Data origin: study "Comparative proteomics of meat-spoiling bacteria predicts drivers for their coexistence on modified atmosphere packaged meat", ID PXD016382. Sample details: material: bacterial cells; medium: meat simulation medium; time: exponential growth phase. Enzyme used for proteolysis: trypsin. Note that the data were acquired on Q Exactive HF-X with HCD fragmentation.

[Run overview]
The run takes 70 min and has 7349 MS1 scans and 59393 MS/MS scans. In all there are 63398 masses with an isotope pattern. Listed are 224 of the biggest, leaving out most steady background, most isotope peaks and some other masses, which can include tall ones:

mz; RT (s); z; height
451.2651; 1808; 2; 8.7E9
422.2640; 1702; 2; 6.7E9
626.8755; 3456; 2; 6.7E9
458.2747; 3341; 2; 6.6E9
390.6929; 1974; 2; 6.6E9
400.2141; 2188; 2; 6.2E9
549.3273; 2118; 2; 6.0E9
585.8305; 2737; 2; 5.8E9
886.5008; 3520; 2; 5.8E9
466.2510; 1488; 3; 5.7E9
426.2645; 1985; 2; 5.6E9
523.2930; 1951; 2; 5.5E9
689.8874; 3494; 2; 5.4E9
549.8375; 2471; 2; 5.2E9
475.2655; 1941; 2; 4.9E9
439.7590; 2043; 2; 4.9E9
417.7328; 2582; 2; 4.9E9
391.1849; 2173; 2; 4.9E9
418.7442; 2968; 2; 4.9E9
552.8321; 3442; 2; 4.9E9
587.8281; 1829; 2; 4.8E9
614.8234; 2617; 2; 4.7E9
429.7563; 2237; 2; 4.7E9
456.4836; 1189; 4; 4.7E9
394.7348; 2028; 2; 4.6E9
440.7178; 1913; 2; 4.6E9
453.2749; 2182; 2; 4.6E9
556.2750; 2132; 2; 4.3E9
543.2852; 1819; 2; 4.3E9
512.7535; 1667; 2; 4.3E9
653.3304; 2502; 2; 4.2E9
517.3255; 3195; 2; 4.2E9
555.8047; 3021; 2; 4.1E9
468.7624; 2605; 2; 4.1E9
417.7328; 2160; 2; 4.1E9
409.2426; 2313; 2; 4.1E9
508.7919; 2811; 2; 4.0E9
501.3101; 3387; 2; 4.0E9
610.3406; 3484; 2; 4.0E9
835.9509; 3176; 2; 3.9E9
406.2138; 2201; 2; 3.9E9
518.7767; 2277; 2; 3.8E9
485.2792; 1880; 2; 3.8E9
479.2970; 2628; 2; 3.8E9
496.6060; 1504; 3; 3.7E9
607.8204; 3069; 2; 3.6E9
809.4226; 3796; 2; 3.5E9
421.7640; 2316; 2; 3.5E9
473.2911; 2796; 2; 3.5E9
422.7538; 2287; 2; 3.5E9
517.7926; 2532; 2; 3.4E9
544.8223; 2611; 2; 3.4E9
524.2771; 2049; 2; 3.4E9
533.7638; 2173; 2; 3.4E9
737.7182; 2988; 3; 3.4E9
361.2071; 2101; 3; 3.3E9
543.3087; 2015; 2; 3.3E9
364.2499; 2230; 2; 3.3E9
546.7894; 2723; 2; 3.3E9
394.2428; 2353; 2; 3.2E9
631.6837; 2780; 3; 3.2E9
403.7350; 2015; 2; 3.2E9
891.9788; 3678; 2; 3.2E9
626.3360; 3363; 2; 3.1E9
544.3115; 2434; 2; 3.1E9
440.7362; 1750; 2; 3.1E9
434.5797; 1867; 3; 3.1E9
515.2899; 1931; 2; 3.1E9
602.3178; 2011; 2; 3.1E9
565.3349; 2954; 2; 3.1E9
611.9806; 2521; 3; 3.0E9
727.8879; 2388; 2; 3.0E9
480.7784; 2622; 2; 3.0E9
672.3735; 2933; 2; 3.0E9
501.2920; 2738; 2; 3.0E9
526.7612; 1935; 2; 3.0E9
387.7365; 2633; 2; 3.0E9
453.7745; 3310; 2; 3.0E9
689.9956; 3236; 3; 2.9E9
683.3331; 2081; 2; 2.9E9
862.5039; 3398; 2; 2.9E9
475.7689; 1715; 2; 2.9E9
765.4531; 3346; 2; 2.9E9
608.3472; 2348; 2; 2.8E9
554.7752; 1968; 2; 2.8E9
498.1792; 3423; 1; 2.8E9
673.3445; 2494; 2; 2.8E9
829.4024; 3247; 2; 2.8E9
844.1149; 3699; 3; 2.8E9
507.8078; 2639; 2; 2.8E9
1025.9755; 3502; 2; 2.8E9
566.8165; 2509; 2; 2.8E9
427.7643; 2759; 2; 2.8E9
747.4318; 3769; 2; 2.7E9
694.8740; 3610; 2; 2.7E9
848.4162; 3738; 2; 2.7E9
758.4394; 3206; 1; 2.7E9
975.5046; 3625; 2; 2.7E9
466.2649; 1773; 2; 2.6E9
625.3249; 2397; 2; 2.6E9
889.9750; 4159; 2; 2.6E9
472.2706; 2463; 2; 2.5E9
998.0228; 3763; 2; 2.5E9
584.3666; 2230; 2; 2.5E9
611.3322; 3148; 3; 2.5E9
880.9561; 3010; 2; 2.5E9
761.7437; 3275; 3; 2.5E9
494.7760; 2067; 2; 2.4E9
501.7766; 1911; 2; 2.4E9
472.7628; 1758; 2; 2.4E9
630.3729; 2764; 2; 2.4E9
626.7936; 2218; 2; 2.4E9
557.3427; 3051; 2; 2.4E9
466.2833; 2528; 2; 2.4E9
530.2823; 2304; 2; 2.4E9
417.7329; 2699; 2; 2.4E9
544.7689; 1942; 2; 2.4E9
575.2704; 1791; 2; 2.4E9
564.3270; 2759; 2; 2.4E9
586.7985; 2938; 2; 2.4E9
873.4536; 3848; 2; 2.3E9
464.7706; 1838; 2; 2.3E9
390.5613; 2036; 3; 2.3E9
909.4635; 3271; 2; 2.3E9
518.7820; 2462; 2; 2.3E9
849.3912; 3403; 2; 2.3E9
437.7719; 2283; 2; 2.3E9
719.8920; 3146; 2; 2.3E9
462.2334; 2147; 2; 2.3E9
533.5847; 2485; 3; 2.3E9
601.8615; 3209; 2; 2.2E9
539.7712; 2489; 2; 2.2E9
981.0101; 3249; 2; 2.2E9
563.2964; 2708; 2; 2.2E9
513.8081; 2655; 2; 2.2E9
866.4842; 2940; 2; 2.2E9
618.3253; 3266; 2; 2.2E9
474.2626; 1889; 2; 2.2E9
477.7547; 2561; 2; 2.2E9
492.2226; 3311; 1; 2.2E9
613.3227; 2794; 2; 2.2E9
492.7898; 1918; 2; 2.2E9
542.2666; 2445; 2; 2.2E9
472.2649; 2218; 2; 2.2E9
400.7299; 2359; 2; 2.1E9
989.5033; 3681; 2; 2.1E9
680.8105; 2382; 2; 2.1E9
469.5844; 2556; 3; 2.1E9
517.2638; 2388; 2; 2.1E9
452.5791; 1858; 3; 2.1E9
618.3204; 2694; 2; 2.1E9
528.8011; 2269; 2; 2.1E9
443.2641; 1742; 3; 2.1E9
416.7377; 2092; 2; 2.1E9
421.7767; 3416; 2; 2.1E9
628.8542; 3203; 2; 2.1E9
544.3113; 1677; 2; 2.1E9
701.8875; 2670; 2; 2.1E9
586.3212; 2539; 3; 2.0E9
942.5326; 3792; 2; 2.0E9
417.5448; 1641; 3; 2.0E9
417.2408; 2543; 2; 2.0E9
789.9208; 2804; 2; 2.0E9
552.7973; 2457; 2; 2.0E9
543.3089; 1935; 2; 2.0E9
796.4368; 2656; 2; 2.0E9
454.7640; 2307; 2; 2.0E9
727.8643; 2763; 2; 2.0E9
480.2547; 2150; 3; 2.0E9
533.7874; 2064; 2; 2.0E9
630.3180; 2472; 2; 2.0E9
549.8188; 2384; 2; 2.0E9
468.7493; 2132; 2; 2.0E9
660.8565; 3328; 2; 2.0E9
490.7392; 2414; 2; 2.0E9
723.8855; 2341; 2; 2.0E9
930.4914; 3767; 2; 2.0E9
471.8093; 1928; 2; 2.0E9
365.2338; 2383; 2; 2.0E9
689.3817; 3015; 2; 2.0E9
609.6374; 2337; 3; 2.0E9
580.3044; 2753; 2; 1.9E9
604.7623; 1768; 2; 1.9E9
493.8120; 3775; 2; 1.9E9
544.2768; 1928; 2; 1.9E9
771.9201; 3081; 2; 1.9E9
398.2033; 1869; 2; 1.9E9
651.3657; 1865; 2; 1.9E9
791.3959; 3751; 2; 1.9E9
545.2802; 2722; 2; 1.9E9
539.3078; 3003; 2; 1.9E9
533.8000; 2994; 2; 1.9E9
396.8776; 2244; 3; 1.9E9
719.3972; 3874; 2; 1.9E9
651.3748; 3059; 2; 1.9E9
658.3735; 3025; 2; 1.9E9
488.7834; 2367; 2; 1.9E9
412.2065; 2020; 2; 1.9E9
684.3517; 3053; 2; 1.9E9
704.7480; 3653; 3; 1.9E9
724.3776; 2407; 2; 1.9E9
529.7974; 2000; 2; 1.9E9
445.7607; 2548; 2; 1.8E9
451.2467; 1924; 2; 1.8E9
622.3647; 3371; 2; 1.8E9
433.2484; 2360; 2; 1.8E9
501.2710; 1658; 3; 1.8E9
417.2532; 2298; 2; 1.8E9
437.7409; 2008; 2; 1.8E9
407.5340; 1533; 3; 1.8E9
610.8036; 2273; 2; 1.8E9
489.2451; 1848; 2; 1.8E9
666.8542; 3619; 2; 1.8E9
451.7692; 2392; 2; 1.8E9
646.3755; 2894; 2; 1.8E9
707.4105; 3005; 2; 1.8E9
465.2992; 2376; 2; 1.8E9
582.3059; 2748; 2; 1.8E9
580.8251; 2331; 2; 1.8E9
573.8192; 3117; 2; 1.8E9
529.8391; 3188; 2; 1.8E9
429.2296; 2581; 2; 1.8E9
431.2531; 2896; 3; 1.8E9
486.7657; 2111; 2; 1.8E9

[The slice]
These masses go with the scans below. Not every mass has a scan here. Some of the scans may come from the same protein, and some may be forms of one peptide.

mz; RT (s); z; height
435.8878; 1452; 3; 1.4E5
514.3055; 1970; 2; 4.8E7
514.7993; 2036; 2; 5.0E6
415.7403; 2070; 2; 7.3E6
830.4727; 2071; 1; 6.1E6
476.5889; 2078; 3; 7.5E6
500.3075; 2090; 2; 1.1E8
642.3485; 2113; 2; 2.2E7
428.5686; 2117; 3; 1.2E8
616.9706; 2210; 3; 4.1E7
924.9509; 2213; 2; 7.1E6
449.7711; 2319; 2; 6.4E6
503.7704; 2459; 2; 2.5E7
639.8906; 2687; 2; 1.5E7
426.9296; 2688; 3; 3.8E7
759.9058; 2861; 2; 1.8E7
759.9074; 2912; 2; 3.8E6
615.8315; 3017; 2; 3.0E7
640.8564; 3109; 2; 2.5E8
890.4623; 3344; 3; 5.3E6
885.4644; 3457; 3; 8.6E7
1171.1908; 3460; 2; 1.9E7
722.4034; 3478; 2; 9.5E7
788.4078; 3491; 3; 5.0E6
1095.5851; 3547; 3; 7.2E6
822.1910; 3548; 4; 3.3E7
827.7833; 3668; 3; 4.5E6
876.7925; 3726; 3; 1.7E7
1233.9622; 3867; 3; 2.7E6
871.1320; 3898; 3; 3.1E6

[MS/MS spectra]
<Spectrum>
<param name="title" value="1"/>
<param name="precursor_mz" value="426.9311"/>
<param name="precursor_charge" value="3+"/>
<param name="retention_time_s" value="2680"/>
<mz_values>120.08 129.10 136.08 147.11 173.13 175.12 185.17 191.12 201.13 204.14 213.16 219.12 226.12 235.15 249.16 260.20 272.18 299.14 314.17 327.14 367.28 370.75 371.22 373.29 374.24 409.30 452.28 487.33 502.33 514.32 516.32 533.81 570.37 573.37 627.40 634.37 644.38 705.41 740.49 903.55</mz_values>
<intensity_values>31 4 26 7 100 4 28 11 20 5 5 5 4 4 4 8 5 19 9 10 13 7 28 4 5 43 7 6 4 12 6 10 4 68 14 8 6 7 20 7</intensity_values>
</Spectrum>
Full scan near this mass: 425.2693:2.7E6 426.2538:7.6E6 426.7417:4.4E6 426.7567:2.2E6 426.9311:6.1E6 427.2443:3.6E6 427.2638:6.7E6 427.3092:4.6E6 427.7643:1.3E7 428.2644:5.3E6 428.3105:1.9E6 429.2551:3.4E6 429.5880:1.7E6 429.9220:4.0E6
Fragment ions: {"175.12": "y1 +R", "272.18": "y2 +P", "514.32": "y4 +NK", "627.40": "y5 +L", "740.49": "y6 +L", "370.75": "y6++", "903.55": "y7 +Y", "452.28": "y7++", "533.81": "y8++ +Y", "213.16": "b2 +LV", "634.37": "b5-H2O", "185.17": "a2", "136.08": "imm Y"}
Matches:
1) LVYYLLNKPR, secure

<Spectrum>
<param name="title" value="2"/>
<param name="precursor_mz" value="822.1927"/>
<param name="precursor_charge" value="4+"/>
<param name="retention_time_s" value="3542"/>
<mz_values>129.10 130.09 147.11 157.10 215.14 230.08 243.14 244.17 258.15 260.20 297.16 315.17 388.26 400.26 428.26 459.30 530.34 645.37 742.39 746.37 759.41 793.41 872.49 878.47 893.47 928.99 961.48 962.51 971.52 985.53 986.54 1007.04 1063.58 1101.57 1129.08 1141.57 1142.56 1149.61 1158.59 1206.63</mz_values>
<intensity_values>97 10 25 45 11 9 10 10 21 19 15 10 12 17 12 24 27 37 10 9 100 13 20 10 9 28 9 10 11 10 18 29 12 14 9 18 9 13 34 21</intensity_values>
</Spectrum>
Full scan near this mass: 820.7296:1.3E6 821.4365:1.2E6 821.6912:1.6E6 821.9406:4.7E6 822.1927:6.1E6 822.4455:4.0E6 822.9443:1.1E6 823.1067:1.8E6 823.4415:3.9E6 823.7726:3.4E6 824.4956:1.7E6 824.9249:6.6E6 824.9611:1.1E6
Fragment ions: {"147.11": "y1 +K", "260.20": "y2 +I", "388.26": "y3 +Q", "459.30": "y4 +A", "530.34": "y5 +A", "645.37": "y6 +D", "759.41": "y7 +N", "872.49": "y8 +L", "986.54": "y9 +N", "1101.57": "y10 +D", "1158.59": "y11 +G", "157.10": "b2 +GV", "258.15": "b3 +T", "315.17": "b4 +G", "428.26": "b5 +L", "971.52": "b19++", "1007.04": "b20++ +A", "1063.58": "b21++ +L", "1149.61": "b23++ +GD", "1206.63": "b24++ +N", "130.09": "y1-NH3", "742.39": "y7-NH3", "1141.57": "y11-NH3", "297.16": "b4-H2O", "962.51": "b19-H2O++", "129.10": "a2", "400.26": "a5", "215.14": "internal LE-CO", "230.08": "internal DN", "243.14": "internal LE"}
Matches:
1) GVTGLELADILHIDHANTAALGDNLNDAAQIK as its M+2 isotope, secure

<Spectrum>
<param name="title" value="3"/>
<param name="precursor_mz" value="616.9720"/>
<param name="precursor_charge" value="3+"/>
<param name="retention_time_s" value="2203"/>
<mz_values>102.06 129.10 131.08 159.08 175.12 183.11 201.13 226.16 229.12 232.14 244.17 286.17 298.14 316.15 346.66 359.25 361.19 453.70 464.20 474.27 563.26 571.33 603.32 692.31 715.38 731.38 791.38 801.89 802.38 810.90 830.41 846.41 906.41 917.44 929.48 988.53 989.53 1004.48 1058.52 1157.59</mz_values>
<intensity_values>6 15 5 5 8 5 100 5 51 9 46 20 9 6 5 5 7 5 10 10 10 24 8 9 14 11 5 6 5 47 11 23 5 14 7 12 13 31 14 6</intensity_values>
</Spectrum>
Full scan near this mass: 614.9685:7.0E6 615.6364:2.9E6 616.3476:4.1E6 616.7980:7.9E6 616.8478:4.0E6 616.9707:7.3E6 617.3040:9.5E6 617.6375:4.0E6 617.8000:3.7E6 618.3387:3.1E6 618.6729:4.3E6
Fragment ions: {"175.12": "y1 +R", "232.14": "y2 +G", "361.19": "y3 +E", "474.27": "y4 +I", "571.33": "y5 +P", "286.17": "y5++", "715.38": "y7 +GS", "830.41": "y8 +D", "929.48": "y9 +V", "1058.52": "y10 +E", "1157.59": "y11 +V", "810.90": "y15++", "229.12": "b2 +VE", "692.31": "b6", "346.66": "b6++", "791.38": "b7 +V", "801.89": "y15-H2O++", "802.38": "y15-NH3++", "201.13": "a2", "464.20": "internal PNDH", "563.26": "internal PNDHV", "102.06": "imm E"}
Matches:
1) VEPNDHVEVDGSPIEGR, secure
Probably mixed in: DLSADQEDAIR, charge 2, m/z 616.80; its peaks: b3 316.15, y3 359.25, y5 603.32, y6 731.38, y7 846.41, y8 917.44, y9 1004.48

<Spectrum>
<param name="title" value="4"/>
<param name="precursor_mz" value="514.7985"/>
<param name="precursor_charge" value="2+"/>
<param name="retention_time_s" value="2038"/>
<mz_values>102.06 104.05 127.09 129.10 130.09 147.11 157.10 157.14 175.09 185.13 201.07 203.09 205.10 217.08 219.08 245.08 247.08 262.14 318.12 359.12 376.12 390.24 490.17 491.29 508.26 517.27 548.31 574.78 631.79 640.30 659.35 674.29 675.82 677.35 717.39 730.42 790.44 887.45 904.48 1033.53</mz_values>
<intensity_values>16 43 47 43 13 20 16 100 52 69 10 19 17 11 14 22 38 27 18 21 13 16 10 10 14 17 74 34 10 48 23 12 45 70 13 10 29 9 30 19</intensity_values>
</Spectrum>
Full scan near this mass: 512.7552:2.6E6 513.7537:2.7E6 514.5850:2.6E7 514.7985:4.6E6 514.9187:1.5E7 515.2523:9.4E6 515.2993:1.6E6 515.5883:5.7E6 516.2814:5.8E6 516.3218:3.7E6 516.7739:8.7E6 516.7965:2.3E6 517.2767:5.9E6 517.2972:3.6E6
Fragment ions: {"147.11": "y1 +K", "730.42": "y8", "130.09": "y1-NH3"}
Matches:
1) AAGVGVAVAN[Deamidated]AK, outside chance

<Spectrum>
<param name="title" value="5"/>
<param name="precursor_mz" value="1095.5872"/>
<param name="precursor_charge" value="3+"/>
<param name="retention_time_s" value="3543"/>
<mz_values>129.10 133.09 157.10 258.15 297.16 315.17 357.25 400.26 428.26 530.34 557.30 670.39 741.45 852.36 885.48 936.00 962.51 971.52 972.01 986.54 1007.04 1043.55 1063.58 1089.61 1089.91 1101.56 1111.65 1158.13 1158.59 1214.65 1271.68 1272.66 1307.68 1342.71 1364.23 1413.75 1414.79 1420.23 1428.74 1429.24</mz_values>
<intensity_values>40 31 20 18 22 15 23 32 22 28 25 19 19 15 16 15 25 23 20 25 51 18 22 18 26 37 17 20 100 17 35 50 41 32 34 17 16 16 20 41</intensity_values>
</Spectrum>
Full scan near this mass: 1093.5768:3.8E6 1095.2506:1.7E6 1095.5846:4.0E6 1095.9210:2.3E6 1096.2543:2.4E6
Fragment ions: {"530.34": "y5", "986.54": "y9", "1101.56": "y10 +D", "1158.59": "y11 +G", "1271.68": "y12 +L", "1342.71": "y13 +A", "1413.75": "y14 +A", "1214.65": "y23++", "1307.68": "y25++ +AD", "1364.23": "y26++ +L", "1428.74": "y27++ +E", "157.10": "b2 +GV", "258.15": "b3 +T", "315.17": "b4 +G", "428.26": "b5 +L", "557.30": "b6 +E", "670.39": "b7 +L", "885.48": "b17++", "936.00": "b18++ +T", "971.52": "b19++ +A", "1007.04": "b20++ +A", "1063.58": "b21++ +L", "1420.23": "y27-NH3++", "297.16": "b4-H2O", "962.51": "b19-H2O++", "129.10": "a2", "400.26": "a5", "1429.24": "y27++ 13C"}
Matches:
1) GVTGLELADILHIDHANTAALGDNLNDAAQIK as its M+1 isotope, probable

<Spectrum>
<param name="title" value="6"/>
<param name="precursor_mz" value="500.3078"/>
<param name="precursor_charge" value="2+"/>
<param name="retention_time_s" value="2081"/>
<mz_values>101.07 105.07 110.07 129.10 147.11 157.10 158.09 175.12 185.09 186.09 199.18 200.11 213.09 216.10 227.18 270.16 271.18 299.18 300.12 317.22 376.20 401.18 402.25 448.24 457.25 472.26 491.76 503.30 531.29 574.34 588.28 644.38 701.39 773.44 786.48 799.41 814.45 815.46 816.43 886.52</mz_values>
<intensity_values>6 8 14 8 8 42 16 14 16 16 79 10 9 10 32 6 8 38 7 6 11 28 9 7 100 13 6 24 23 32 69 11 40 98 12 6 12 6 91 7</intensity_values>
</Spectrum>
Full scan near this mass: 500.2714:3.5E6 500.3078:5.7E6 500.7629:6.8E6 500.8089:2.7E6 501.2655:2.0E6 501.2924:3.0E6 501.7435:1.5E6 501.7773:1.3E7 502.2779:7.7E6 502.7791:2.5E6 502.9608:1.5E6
Fragment ions: {"175.12": "y1 +R", "503.30": "y5", "574.34": "y6 +A", "773.44": "y8 +AQ", "886.52": "y9 +I", "227.18": "b2 +II", "158.09": "y1-NH3", "199.18": "a2", "101.07": "imm Q"}
Matches:
1) IIAQAGLASR, secure
Probably mixed in: NALIPDNSR, charge 2, m/z 500.27; its peaks: b2 186.09, b3 299.18, y3 376.20, y5 588.28, y7 814.45

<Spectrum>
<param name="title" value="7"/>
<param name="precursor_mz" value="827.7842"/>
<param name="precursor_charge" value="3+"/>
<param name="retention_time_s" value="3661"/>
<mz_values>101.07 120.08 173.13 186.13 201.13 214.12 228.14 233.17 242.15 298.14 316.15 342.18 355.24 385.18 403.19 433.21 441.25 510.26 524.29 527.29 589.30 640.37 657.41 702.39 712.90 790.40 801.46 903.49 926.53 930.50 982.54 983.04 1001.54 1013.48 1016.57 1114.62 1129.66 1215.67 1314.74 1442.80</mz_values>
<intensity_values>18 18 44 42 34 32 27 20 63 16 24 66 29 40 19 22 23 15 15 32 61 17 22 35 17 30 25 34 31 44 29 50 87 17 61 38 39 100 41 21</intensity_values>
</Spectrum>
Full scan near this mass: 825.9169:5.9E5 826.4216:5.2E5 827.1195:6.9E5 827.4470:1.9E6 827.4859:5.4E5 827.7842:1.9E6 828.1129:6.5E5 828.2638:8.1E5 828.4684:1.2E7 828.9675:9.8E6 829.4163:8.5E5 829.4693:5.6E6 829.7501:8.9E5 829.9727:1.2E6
Fragment ions: {"1013.48": "y9", "242.15": "b2 +IQ", "355.24": "b3 +L"}
Matches:
1) IQLILSDLDETLLNDDGSIHQK as its M+1 isotope, outside chance

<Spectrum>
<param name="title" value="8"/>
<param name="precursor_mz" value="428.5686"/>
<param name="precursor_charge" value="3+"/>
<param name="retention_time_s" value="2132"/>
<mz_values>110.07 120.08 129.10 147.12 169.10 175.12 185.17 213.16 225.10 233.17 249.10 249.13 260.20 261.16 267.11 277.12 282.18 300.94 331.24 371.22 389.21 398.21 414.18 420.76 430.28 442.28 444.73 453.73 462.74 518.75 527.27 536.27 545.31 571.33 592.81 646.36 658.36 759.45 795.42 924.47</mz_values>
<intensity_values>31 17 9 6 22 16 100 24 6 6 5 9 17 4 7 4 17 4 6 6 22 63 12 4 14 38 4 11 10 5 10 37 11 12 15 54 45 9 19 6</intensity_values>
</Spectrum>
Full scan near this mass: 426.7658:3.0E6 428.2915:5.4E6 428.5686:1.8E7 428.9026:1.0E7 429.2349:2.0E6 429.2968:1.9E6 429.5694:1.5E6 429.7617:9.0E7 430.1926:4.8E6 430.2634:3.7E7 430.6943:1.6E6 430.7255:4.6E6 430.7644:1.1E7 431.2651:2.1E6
Fragment ions: {"175.12": "y1 +R", "442.28": "y4 +PAV", "571.33": "y5 +E", "658.36": "y6 +S", "795.42": "y7 +H", "398.21": "y7++", "924.47": "y8 +E", "462.74": "y8++", "536.27": "y9++ +F", "592.81": "y10++ +I", "213.16": "b2 +VI", "389.21": "y7-H2O++", "453.73": "y8-H2O++", "527.27": "y9-H2O++", "185.17": "a2", "169.10": "internal PA", "225.10": "internal HS", "233.17": "internal IF-CO", "249.10": "internal EH-H2O", "249.13": "internal FE-CO", "261.16": "internal IF", "267.11": "internal EH", "277.12": "internal FE", "414.18": "internal FEH", "110.07": "imm H", "120.08": "imm F"}
Matches:
1) VIFEHSEPAVR, secure

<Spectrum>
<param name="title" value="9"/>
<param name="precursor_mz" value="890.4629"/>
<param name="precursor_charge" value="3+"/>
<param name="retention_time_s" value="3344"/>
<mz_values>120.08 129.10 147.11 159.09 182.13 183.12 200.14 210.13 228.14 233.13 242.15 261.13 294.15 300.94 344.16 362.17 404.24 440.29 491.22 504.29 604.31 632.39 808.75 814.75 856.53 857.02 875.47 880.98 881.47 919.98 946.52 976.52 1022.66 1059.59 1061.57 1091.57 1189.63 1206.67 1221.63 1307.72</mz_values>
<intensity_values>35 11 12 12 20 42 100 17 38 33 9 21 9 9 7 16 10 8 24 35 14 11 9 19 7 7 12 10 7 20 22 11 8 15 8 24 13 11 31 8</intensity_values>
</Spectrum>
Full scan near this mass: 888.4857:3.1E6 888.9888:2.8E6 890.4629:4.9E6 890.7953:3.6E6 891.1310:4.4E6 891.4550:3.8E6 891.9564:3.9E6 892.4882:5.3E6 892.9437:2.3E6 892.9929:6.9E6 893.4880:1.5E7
Fragment ions: {"147.11": "y1 +K", "294.15": "y2 +M[Oxidation]", "504.29": "y4 +PI", "632.39": "y5 +K", "875.47": "y7 +NE", "946.52": "y8 +A", "1206.67": "y10 +FL", "1307.72": "y11 +T", "919.98": "y16++", "976.52": "y17++ +I", "1091.57": "y19++ +TE", "1221.63": "y21++ +PY", "814.75": "y21+++", "228.14": "b2 +QV", "129.10": "y1-H2O", "440.29": "y4-CH4SO", "1189.63": "y21-CH4SO++", "210.13": "b2-H2O", "200.14": "a2", "233.13": "internal PY-CO", "261.13": "internal PY", "362.17": "internal PYT", "491.22": "internal PYTE", "604.31": "internal PYTEI", "120.08": "imm F"}
Matches:
1) QVPYTEITSDDLTFLANEKPIM[Oxidation]K, secure

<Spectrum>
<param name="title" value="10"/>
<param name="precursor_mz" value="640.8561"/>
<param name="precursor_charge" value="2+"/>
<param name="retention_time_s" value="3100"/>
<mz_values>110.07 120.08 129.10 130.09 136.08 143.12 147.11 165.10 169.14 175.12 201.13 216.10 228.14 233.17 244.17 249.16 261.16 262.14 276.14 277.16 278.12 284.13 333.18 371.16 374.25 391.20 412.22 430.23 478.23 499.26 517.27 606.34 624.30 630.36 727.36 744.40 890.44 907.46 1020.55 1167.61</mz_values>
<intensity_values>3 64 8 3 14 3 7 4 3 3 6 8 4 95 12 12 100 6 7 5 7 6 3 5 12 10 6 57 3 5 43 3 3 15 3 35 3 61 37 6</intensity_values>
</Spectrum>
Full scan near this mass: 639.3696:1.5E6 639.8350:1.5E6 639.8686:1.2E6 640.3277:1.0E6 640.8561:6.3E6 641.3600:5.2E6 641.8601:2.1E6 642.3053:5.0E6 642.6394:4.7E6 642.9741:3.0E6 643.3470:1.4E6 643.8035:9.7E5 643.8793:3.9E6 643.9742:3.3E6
Fragment ions: {"147.11": "y1 +K", "262.14": "y2 +D", "333.18": "y3 +A", "430.23": "y4 +P", "517.27": "y5 +S", "630.36": "y6 +I", "744.40": "y7 +N", "907.46": "y8 +Y", "1020.55": "y9 +I", "1167.61": "y10 +F", "261.16": "b2 +LF", "374.25": "b3 +I", "129.10": "y1-H2O", "130.09": "y1-NH3", "412.22": "y4-H2O", "499.26": "y5-H2O", "727.36": "y7-NH3", "890.44": "y8-NH3", "233.17": "a2", "201.13": "internal IS", "228.14": "internal NI", "249.16": "internal IY-CO", "277.16": "internal IY", "278.12": "internal YN", "284.13": "internal PAD", "371.16": "internal SPAD", "391.20": "internal IYN", "478.23": "internal YNIS", "120.08": "imm F", "136.08": "imm Y"}
Matches:
1) LFIYNISPADK, secure

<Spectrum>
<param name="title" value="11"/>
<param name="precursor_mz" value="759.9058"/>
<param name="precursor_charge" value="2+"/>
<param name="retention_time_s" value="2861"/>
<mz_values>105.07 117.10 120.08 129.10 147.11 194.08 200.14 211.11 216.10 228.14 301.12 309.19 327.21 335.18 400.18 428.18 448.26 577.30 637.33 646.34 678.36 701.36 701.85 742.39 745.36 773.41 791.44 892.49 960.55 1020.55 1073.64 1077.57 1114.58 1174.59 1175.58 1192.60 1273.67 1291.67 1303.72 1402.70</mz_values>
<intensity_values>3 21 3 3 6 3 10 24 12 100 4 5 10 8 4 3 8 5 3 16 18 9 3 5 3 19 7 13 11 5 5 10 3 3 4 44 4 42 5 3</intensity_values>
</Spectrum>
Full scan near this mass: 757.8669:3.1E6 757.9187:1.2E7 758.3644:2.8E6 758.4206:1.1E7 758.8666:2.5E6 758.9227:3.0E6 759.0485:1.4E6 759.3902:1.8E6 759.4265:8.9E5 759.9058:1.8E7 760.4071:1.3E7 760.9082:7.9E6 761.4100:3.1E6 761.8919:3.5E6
Fragment ions: {"147.11": "y1 +K", "335.18": "y3 +GM", "448.26": "y4 +L", "577.30": "y5 +E", "678.36": "y6 +T", "791.44": "y7 +I", "892.49": "y8 +T", "1020.55": "y9 +Q", "1077.57": "y10 +G", "1192.60": "y11 +N[Deamidated]", "1291.67": "y12 +V", "646.34": "y12++", "228.14": "b2 +VQ", "327.21": "b3 +V", "129.10": "y1-H2O", "1174.59": "y11-H2O", "1175.58": "y11-NH3", "1273.67": "y12-H2O", "637.33": "y12-H2O++", "1402.70": "y13-NH3", "701.36": "y13-H2O++", "701.85": "y13-NH3++", "211.11": "b2-NH3", "200.14": "a2", "301.12": "internal N[Deamidated]GQ"}
Matches:
1) VQVN[Deamidated]GQTITELGMK, secure

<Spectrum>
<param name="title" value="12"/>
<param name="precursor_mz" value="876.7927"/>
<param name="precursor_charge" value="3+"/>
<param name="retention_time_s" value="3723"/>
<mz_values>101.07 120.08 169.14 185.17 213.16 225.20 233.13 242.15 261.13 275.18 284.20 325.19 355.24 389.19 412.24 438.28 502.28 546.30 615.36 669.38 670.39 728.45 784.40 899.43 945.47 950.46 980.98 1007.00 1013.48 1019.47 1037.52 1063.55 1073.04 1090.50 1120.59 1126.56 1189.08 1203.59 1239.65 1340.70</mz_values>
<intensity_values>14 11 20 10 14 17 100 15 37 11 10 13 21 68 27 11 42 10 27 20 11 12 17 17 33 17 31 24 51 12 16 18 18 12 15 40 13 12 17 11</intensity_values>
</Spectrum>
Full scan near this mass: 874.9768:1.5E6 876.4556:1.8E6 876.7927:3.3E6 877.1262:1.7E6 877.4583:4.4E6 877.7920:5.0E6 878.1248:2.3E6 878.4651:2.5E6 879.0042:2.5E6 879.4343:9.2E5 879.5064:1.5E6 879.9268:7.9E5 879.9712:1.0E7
Fragment ions: {"275.18": "y2 +QK", "412.24": "y3 +H", "669.38": "y6 +GSI", "784.40": "y7 +D", "899.43": "y8 +D", "1013.48": "y9 +N", "1126.56": "y10 +L", "1239.65": "y11 +L", "1340.70": "y12 +T", "950.46": "y17++", "1007.00": "y18++ +L", "1063.55": "y19++ +I", "261.13": "b2 +M[Oxidation]I", "389.19": "b3 +Q", "502.28": "b4 +L", "615.36": "b5 +I", "728.45": "b6 +L", "325.19": "b3-CH4SO", "438.28": "b4-CH4SO", "233.13": "a2", "242.15": "internal IQ", "355.24": "internal IQL", "101.07": "imm Q"}
Matches:
1) M[Oxidation]IQLILSDLDETLLNDDGSIHQK as its M+1 isotope, secure

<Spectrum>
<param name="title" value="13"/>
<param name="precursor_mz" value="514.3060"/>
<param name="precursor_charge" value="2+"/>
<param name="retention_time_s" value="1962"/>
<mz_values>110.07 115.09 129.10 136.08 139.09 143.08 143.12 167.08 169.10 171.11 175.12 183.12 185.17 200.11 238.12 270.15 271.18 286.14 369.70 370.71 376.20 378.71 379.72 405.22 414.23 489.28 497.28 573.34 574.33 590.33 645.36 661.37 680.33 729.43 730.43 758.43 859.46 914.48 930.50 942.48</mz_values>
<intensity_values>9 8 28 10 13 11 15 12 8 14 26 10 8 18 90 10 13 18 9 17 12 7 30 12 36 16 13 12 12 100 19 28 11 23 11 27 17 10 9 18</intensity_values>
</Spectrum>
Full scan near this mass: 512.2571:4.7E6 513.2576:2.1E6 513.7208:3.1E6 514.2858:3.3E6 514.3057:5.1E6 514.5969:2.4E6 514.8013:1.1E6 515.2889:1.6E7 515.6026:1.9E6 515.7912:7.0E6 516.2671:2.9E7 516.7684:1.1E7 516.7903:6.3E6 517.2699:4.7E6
Fragment ions: {"573.34": "y6", "729.43": "y8 +GV", "143.08": "b2 +AA", "200.11": "b3 +G", "115.09": "a2"}
Matches:
1) AAGVGVAVANAK, probable

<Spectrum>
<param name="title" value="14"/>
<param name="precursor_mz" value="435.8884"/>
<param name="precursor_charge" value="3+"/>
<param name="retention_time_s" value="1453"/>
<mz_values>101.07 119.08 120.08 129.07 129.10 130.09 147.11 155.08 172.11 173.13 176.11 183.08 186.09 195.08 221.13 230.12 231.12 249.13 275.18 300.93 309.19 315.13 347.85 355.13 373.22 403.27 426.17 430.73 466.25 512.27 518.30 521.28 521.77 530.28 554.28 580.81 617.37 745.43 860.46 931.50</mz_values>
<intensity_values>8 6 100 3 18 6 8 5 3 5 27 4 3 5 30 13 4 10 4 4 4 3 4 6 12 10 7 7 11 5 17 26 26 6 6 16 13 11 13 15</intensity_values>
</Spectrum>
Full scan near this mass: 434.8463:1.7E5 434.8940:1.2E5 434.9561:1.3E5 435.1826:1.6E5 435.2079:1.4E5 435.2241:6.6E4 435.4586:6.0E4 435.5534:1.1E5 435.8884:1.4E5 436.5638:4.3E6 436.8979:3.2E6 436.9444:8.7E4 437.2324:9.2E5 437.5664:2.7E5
Fragment ions: none made
Matches: no peptide assigned

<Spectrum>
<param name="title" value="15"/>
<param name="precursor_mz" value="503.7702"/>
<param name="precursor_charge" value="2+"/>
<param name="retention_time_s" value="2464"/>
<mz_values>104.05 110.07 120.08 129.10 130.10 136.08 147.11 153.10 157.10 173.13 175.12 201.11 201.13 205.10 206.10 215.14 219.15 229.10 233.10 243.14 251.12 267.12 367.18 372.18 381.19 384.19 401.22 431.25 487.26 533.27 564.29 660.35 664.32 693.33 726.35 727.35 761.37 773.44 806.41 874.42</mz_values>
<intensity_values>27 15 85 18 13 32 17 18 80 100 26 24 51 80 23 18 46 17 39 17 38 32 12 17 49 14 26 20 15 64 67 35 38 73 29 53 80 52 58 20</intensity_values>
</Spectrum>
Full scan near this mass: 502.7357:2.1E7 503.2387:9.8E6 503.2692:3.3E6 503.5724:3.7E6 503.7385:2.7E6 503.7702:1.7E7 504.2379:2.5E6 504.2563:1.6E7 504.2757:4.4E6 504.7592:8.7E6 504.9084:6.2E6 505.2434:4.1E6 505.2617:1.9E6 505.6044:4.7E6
Fragment ions: {"175.12": "y1 +R", "401.22": "y3 +PE", "564.29": "y4 +Y", "693.33": "y5 +E", "806.41": "y6 +I", "201.13": "b2 +SL", "384.19": "y3-NH3", "173.13": "a2", "136.08": "imm Y"}
Matches:
1) SLIEYPER, secure

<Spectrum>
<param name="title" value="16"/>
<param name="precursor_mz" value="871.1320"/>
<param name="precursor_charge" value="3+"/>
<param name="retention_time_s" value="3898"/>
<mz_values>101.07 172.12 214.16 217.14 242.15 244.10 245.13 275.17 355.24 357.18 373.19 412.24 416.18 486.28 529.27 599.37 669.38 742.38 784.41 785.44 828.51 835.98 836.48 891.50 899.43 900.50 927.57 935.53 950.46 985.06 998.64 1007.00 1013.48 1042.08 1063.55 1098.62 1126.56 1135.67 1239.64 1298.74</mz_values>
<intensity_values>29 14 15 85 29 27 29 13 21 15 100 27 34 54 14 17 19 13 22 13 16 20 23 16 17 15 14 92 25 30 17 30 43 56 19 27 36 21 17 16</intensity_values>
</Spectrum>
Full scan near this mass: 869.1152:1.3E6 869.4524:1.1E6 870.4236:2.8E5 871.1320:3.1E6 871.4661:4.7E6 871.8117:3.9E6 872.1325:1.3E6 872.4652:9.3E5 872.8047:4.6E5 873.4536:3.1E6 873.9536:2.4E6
Fragment ions: {"275.17": "y2 +QK", "412.24": "y3 +H", "669.38": "y6 +GSI", "784.41": "y7 +D", "899.43": "y8 +D", "1013.48": "y9 +N", "1126.56": "y10 +L", "1239.64": "y11 +L", "950.46": "y17++", "1007.00": "y18++ +L", "1063.55": "y19++ +I", "245.13": "b2 +MI", "373.19": "b3 +Q", "486.28": "b4 +L", "599.37": "b5 +I", "217.14": "a2", "214.16": "internal IQ-CO", "242.15": "internal IQ", "355.24": "internal IQL", "101.07": "imm Q"}
Matches:
1) MIQLILSDLDETLLNDDGSIHQK, probable
Probably mixed in: ATNELNVAQTGTLYHAVLEAVLQR, charge 3, m/z 871.15; its peaks: b4 416.18, b5 529.27, b7 742.38, y7 828.51, y8 927.57, y10 1135.67, y11 1298.74

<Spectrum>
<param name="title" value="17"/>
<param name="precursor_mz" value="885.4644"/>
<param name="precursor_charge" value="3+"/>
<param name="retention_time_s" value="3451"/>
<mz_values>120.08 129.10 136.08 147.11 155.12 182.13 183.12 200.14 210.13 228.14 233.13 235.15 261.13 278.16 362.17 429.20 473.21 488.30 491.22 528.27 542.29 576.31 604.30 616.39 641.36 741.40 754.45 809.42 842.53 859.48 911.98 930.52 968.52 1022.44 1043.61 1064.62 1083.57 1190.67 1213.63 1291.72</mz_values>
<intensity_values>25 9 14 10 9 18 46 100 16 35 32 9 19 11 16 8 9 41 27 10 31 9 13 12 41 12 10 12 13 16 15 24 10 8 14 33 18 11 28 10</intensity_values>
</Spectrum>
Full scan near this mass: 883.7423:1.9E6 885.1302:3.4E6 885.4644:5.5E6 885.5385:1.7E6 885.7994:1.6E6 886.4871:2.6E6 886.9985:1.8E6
Fragment ions: {"147.11": "y1 +K", "278.16": "y2 +M", "488.30": "y4 +PI", "616.39": "y5 +K", "859.48": "y7 +NE", "930.52": "y8 +A", "1043.61": "y9 +L", "1190.67": "y10 +F", "1291.72": "y11 +T", "911.98": "y16++", "968.52": "y17++ +I", "1083.57": "y19++ +TE", "1213.63": "y21++ +PY", "228.14": "b2 +QV", "129.10": "y1-H2O", "261.13": "y2-NH3", "809.42": "y14-NH3++", "210.13": "b2-H2O", "200.14": "a2", "362.17": "internal PYT", "491.22": "internal PYTE", "604.30": "internal PYTEI", "120.08": "imm F", "136.08": "imm Y"}
Matches:
1) QVPYTEITSDDLTFLANEKPIMK as its M+1 isotope, secure

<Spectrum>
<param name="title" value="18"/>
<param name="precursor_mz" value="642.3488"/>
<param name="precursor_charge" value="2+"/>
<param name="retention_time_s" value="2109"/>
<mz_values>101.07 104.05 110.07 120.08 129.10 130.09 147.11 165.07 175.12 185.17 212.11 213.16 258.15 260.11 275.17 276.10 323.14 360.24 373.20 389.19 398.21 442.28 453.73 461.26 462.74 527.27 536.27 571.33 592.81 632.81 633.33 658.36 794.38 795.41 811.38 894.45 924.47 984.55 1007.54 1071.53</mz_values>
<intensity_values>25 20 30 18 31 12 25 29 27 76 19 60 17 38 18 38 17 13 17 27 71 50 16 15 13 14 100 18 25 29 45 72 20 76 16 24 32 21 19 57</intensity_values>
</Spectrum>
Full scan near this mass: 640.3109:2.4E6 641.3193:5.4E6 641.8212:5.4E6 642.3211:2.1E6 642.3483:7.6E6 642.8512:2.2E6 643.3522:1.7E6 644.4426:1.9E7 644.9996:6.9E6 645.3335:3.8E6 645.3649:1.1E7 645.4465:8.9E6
The same neutral mass as scan 8, in a different charge state and at about the same time. The peaks in common include that scan's y5, y6, y7, y7++, y8, y8++, y9++ and y10++.
Fragment ions: {"175.12": "y1 +R", "442.28": "y4 +PAV", "571.33": "y5 +E", "658.36": "y6 +S", "795.41": "y7 +H", "398.21": "y7++", "924.47": "y8 +E", "462.74": "y8++", "1071.53": "y9 +F", "536.27": "y9++", "592.81": "y10++ +I", "213.16": "b2 +VI", "360.24": "b3 +F", "453.73": "y8-H2O++", "527.27": "y9-H2O++", "185.17": "a2", "110.07": "imm H", "120.08": "imm F"}
Matches:
1) VIFEHSEPAVR, secure

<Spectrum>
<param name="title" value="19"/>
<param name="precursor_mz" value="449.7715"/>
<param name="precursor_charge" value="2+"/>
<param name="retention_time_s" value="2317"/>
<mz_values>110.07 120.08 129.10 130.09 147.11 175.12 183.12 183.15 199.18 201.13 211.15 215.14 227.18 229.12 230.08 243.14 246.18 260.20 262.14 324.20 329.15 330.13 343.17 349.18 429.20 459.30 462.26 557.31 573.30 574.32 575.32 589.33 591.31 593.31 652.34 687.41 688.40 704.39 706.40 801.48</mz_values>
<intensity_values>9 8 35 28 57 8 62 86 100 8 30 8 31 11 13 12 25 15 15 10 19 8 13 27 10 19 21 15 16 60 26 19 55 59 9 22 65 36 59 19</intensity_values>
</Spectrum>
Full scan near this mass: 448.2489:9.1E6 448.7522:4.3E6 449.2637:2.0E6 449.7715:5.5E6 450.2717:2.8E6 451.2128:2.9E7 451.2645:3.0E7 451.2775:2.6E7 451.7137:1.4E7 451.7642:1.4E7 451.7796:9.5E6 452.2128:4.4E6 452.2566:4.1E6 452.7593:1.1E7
Fragment ions: {"147.11": "y1 +K", "260.20": "y2 +L", "589.33": "y5 +AEE", "688.40": "y6 +V", "801.48": "y7 +I", "211.15": "b2 +PI", "129.10": "y1-H2O", "130.09": "y1-NH3", "183.15": "a2", "330.13": "internal AEE", "429.20": "internal VAEE"}
Matches:
1) PIVAEELK, secure

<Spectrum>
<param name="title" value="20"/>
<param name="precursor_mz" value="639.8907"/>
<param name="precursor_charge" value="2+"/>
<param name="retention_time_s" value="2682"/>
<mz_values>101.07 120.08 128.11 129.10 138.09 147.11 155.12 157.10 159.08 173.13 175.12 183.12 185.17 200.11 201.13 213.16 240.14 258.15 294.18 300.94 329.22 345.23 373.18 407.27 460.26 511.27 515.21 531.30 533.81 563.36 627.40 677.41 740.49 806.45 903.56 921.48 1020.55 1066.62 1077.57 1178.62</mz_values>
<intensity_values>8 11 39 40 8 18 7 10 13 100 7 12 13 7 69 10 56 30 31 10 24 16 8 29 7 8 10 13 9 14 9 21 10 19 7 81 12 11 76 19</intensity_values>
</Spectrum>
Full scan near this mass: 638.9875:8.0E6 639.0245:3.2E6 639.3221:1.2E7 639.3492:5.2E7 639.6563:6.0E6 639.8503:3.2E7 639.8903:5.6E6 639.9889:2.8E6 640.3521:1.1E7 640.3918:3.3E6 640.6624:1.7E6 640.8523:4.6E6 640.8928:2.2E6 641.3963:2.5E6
The same neutral mass as scan 1, at another charge and at about the same time. Shared peaks include scan 1's b2, y1, y5, y6, y7 and y8++.
Fragment ions: {"175.12": "y1 +R", "627.40": "y5", "740.49": "y6 +L", "903.56": "y7 +Y", "1066.62": "y8 +Y", "533.81": "y8++", "213.16": "b2 +LV", "185.17": "a2"}
Matches:
1) LVYYLLNKPR, probable

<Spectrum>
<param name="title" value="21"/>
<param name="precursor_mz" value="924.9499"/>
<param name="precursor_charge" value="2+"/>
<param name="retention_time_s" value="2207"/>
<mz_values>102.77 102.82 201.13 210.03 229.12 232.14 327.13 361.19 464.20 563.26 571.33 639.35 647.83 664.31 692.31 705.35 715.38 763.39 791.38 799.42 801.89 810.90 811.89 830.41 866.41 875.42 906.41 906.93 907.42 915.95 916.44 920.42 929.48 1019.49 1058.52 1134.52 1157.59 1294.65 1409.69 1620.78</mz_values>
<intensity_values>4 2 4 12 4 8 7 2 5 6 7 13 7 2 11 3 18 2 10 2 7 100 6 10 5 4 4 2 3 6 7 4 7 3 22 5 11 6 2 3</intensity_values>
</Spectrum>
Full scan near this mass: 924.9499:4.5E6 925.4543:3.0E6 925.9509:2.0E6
Same neutral mass as scan 3, in a different charge state and at about the same time. Shared peaks include that scan's y3, y5, y7, y8, y9, y10, y11 and y15++.
Fragment ions: {"232.14": "y2 +GR", "361.19": "y3 +E", "571.33": "y5 +PI", "715.38": "y7 +GS", "830.41": "y8 +D", "929.48": "y9 +V", "1058.52": "y10 +E", "1157.59": "y11 +V", "1294.65": "y12 +H", "647.83": "y12++", "1409.69": "y13 +D", "705.35": "y13++", "1620.78": "y15 +PN", "810.90": "y15++", "875.42": "y16++ +E", "229.12": "b2 +VE", "692.31": "b6", "791.38": "b7 +V", "920.42": "b8 +E", "1019.49": "b9 +V", "1134.52": "b10 +D", "801.89": "y15-H2O++", "866.41": "y16-H2O++", "201.13": "a2", "664.31": "a6", "915.95": "p-H2O++", "916.44": "p-NH3++", "327.13": "internal PND", "464.20": "internal PNDH", "563.26": "internal PNDHV"}
Matches:
1) VEPNDHVEVDGSPIEGR, secure

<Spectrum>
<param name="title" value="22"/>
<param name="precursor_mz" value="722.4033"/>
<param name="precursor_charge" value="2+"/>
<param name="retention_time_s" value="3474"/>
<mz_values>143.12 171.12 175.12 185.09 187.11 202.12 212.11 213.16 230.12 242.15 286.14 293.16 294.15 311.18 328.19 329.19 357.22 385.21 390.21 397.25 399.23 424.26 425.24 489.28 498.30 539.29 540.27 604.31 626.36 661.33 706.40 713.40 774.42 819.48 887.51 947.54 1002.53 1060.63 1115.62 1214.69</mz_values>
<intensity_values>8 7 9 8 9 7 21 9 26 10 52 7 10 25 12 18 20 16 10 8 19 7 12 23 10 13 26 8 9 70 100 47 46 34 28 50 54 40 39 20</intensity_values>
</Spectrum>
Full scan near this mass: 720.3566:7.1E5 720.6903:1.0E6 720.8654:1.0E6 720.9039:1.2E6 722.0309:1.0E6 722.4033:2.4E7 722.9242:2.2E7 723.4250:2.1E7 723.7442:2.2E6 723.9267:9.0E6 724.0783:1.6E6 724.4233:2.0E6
Fragment ions: {"175.12": "y1 +R", "390.21": "y3 +SQ", "489.28": "y4 +V", "604.31": "y5 +D", "661.33": "y6 +G", "774.42": "y7 +L", "887.51": "y8 +L", "1002.53": "y9 +D", "1115.62": "y10 +I", "1214.69": "y11 +V", "230.12": "b2 +QT", "329.19": "b3 +V", "212.11": "b2-H2O", "311.18": "b3-H2O", "424.26": "b4-H2O", "425.24": "b4-NH3", "539.29": "b5-H2O", "540.27": "b5-NH3", "202.12": "a2", "713.40": "p-H2O++", "143.12": "internal LG-CO", "171.12": "internal LG", "187.11": "internal VS", "213.16": "internal VI", "286.14": "internal LGD", "328.19": "internal VID", "385.21": "internal LGDV", "399.23": "internal DLLG"}
Matches:
1) QTVIDLLGDVSQR, secure

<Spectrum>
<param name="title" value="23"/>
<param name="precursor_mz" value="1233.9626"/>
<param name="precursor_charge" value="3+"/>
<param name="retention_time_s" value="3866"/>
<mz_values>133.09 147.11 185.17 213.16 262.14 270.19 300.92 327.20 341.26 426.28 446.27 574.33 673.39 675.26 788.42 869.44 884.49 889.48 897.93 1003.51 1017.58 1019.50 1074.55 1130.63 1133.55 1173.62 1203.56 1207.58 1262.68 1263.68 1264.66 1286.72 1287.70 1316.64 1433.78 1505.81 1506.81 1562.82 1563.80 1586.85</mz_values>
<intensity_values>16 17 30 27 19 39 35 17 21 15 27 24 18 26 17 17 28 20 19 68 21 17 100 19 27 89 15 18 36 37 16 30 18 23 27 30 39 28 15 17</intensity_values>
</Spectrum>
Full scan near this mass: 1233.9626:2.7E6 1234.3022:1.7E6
Fragment ions: none made
Matches: none found

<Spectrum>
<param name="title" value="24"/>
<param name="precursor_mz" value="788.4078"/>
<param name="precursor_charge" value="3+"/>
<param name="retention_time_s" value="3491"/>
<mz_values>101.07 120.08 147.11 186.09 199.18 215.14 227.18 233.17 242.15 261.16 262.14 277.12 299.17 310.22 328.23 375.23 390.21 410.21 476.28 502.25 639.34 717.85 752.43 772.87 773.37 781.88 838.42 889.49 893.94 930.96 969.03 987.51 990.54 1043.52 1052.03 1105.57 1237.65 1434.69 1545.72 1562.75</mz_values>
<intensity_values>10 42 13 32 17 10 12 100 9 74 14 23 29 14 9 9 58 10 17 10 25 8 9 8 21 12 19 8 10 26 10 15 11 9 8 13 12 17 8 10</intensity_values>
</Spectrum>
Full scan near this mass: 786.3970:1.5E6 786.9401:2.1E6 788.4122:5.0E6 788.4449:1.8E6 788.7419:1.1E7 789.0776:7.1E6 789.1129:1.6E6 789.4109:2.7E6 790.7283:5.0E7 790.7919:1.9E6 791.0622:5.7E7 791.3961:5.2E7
Fragment ions: {"147.11": "y1 +K", "262.14": "y2 +D", "375.23": "y3 +L", "476.28": "y4 +T", "639.34": "y5 +Y", "752.43": "y6 +I", "889.49": "y7 +H", "990.54": "y8 +T", "1105.57": "y9 +D", "1434.69": "y12 +DDV", "717.85": "y12++", "1562.75": "y13 +Q", "781.88": "y13++", "838.42": "y14++ +I", "930.96": "y16++ +GQ", "987.51": "y17++ +L", "1052.03": "y18++ +E", "261.16": "b2 +IF", "390.21": "b3 +E", "1545.72": "y13-NH3", "772.87": "y13-H2O++", "773.37": "y13-NH3++", "893.94": "y15-NH3++", "1043.52": "y18-NH3++", "233.17": "a2", "186.09": "internal GQ", "215.14": "internal TL", "242.15": "internal QI", "277.12": "internal FE", "299.17": "internal LGQ", "101.07": "imm Q", "120.08": "imm F"}
Matches:
1) IFELGQIQDDVDTHIYTLDK, secure

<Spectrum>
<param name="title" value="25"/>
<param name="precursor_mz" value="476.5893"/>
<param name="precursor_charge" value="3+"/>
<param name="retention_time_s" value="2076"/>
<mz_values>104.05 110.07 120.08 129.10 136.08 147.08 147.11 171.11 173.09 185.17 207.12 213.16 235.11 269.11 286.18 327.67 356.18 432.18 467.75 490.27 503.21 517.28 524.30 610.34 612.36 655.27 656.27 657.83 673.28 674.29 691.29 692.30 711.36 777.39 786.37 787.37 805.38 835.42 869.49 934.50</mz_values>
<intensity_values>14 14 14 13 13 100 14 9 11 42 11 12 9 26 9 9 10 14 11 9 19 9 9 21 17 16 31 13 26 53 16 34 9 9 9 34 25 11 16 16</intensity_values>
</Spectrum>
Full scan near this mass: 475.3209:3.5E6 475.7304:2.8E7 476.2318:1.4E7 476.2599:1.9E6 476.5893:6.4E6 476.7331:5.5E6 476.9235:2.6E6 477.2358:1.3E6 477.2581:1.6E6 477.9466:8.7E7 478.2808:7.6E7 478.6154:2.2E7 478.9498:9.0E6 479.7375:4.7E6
Fragment ions: {"147.11": "y1 +K", "612.36": "y5", "869.49": "y8 +SAV", "657.83": "y12++", "171.11": "b2 +LG", "129.10": "y1-H2O", "490.27": "y9-H2O++", "104.05": "imm M", "110.07": "imm H"}
Matches:
1) LGMEQSAVSHQLK, probable

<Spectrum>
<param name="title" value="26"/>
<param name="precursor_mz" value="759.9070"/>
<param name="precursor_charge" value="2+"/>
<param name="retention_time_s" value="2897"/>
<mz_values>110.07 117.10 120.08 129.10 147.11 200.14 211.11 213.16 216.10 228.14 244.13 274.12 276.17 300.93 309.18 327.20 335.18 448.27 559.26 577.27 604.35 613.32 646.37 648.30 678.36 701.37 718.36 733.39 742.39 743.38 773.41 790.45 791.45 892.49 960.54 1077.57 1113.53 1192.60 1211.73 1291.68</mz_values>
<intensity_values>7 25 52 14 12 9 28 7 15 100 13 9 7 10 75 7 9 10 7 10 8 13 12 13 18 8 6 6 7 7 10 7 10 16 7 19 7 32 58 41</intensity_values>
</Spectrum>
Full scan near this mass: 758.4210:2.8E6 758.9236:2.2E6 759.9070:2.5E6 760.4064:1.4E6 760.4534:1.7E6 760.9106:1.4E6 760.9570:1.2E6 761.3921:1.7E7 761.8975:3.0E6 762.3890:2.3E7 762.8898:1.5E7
Same precursor as scan 11. The peaks in common include scan 11's y3, y4, y6, y7, y8, y10, y11 and y12.
Fragment ions: {"147.11": "y1 +K", "335.18": "y3 +GM", "448.27": "y4 +L", "678.36": "y6 +TE", "791.45": "y7 +I", "892.49": "y8 +T", "1077.57": "y10 +GQ", "1192.60": "y11 +N[Deamidated]", "1291.68": "y12 +V", "228.14": "b2 +VQ", "327.20": "b3 +V", "129.10": "y1-H2O", "701.37": "y13-H2O++", "211.11": "b2-NH3", "200.14": "a2"}
Matches:
1) VQVN[Deamidated]GQTITELGMK, secure

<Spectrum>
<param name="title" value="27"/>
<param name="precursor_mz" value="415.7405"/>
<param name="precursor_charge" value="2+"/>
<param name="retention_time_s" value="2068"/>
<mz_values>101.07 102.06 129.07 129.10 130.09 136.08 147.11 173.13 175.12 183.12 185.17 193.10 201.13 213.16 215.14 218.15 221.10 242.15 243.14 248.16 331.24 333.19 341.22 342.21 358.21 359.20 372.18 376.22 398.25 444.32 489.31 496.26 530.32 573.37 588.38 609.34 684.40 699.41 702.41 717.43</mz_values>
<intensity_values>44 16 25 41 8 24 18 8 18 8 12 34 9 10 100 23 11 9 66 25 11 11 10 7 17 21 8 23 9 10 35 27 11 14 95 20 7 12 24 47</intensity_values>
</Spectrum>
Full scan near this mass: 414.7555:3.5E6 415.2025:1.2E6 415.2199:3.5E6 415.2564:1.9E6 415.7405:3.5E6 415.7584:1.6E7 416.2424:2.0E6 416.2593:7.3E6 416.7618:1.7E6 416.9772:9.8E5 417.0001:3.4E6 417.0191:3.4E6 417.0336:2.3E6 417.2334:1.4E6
Fragment ions: {"147.11": "y1 +K", "218.15": "y2 +A", "331.24": "y3 +I", "444.32": "y4 +L", "573.37": "y5 +E", "702.41": "y6 +E", "129.07": "b2 +GA", "129.10": "y1-H2O", "130.09": "y1-NH3", "201.13": "y2-NH3", "684.40": "y6-H2O", "101.07": "a2", "372.18": "internal EEL", "102.06": "imm E"}
Matches:
1) GAEELIAK, secure

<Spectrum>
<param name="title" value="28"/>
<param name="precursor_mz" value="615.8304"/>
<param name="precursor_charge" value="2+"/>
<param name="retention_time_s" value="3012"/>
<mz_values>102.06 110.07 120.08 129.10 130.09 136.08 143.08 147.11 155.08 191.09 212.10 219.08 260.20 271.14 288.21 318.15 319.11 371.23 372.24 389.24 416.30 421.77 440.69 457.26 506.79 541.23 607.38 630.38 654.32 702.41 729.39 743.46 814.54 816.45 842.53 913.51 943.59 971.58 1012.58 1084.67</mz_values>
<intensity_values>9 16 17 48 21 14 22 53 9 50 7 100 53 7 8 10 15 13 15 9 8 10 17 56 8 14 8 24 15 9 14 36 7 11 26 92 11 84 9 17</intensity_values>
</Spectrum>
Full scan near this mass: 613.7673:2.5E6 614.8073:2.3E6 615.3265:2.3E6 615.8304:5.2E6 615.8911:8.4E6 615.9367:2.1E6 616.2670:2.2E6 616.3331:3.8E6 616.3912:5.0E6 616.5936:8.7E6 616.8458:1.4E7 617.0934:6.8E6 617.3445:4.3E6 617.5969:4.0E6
Fragment ions: {"147.11": "y1 +K", "260.20": "y2 +L", "702.41": "y6", "816.45": "y7 +N", "913.51": "y8 +P", "457.26": "y8++", "1012.58": "y9 +V", "506.79": "y9++", "219.08": "b2 +SM", "318.15": "b3 +V", "129.10": "y1-H2O", "130.09": "y1-NH3", "191.09": "a2", "212.10": "internal PN", "541.23": "internal PNAEE", "654.32": "internal PNAEEI", "102.06": "imm E"}
Matches:
1) SMVPNAEEILK, probable

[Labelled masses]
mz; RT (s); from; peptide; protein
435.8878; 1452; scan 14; not assigned; -
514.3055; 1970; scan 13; AAGVGVAVANAK; Cof-type HAD-IIB family hydrolase (A0A9Q3SY72)
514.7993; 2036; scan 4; AAGVGVAVAN[Deamidated]AK (only a guess); Cof-type HAD-IIB family hydrolase (A0A9Q3SY72), if the peptide is right
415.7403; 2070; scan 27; GAEELIAK; Pseudouridine synthase (A0A9Q3XTK7)
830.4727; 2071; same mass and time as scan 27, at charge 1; GAEELIAK; Pseudouridine synthase (A0A9Q3XTK7)
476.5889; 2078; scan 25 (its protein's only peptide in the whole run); LGMEQSAVSHQLK; Predicted transcriptional regulator (A0A9Q3XTF3) (rests on one peptide)
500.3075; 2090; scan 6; IIAQAGLASR; Pseudouridine synthase (A0A9Q3XTK7)
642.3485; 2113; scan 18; VIFEHSEPAVR; Cof-type HAD-IIB family hydrolase (A0A9Q3SY72)
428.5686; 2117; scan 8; VIFEHSEPAVR; Cof-type HAD-IIB family hydrolase (A0A9Q3SY72)
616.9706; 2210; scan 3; VEPNDHVEVDGSPIEGR; Pseudouridine synthase (A0A9Q3XTK7)
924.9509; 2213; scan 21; VEPNDHVEVDGSPIEGR; Pseudouridine synthase (A0A9Q3XTK7)
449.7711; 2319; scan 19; PIVAEELK; Sugar transferase (A0A9Q3SX62)
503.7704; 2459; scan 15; SLIEYPER; Sugar transferase (A0A9Q3SX62)
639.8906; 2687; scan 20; LVYYLLNKPR; Pseudouridine synthase (A0A9Q3XTK7)
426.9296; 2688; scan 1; LVYYLLNKPR; Pseudouridine synthase (A0A9Q3XTK7)
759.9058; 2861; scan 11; VQVN[Deamidated]GQTITELGMK; Pseudouridine synthase (A0A9Q3XTK7)
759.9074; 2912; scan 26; VQVN[Deamidated]GQTITELGMK; Pseudouridine synthase (A0A9Q3XTK7)
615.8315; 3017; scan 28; SMVPNAEEILK; Sugar transferase (A0A9Q3SX62)
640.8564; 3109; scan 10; LFIYNISPADK; Cof-type HAD-IIB family hydrolase (A0A9Q3SY72)
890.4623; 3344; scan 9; QVPYTEITSDDLTFLANEKPIM[Oxidation]K; Cof-type HAD-IIB family hydrolase (A0A9Q3SY72)
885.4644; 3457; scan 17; QVPYTEITSDDLTFLANEKPIMK as its M+1 isotope; Cof-type HAD-IIB family hydrolase (A0A9Q3SY72)
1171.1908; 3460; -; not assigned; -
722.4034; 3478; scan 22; QTVIDLLGDVSQR; Pseudouridine synthase (A0A9Q3XTK7)
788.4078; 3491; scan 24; IFELGQIQDDVDTHIYTLDK; Cof-type HAD-IIB family hydrolase (A0A9Q3SY72)
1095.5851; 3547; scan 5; GVTGLELADILHIDHANTAALGDNLNDAAQIK as its M+1 isotope; Cof-type HAD-IIB family hydrolase (A0A9Q3SY72)
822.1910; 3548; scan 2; GVTGLELADILHIDHANTAALGDNLNDAAQIK as its M+2 isotope; Cof-type HAD-IIB family hydrolase (A0A9Q3SY72)
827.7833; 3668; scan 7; IQLILSDLDETLLNDDGSIHQK as its M+1 isotope (only a guess); Cof-type HAD-IIB family hydrolase (A0A9Q3SY72), if the peptide is right
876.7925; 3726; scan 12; M[Oxidation]IQLILSDLDETLLNDDGSIHQK as its M+1 isotope; Cof-type HAD-IIB family hydrolase (A0A9Q3SY72)
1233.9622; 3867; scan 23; not assigned; -
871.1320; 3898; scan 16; MIQLILSDLDETLLNDDGSIHQK; Cof-type HAD-IIB family hydrolase (A0A9Q3SY72)

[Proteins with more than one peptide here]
- Scans 1, 3, 6, 11, 20, 21, 22, 26 and 27: 6 peptides of Pseudouridine synthase (C122C_0582, A0A9Q3XTK7). These scans cover residues 11-20, 22-29, 32-62, 65-74 and 87-99 of its 249 residues.
- Scans 2, 5, 8, 9, 10, 12, 13, 16, 17, 18 and 24: 7 peptides of Cof-type HAD-IIB family hydrolase (C122C_1973, A0A9Q3SY72). These scans cover residues 1-23, 98-128, 135-168 and 203-246 of its 275 residues. Scans 4 and 7 may belong here too.
- Scans 15, 19 and 28: 3 peptides of Sugar transferase (C122C_0354, A0A9Q3SX62). These scans cover residues 70-80, 137-144 and 170-177 of its 211 residues.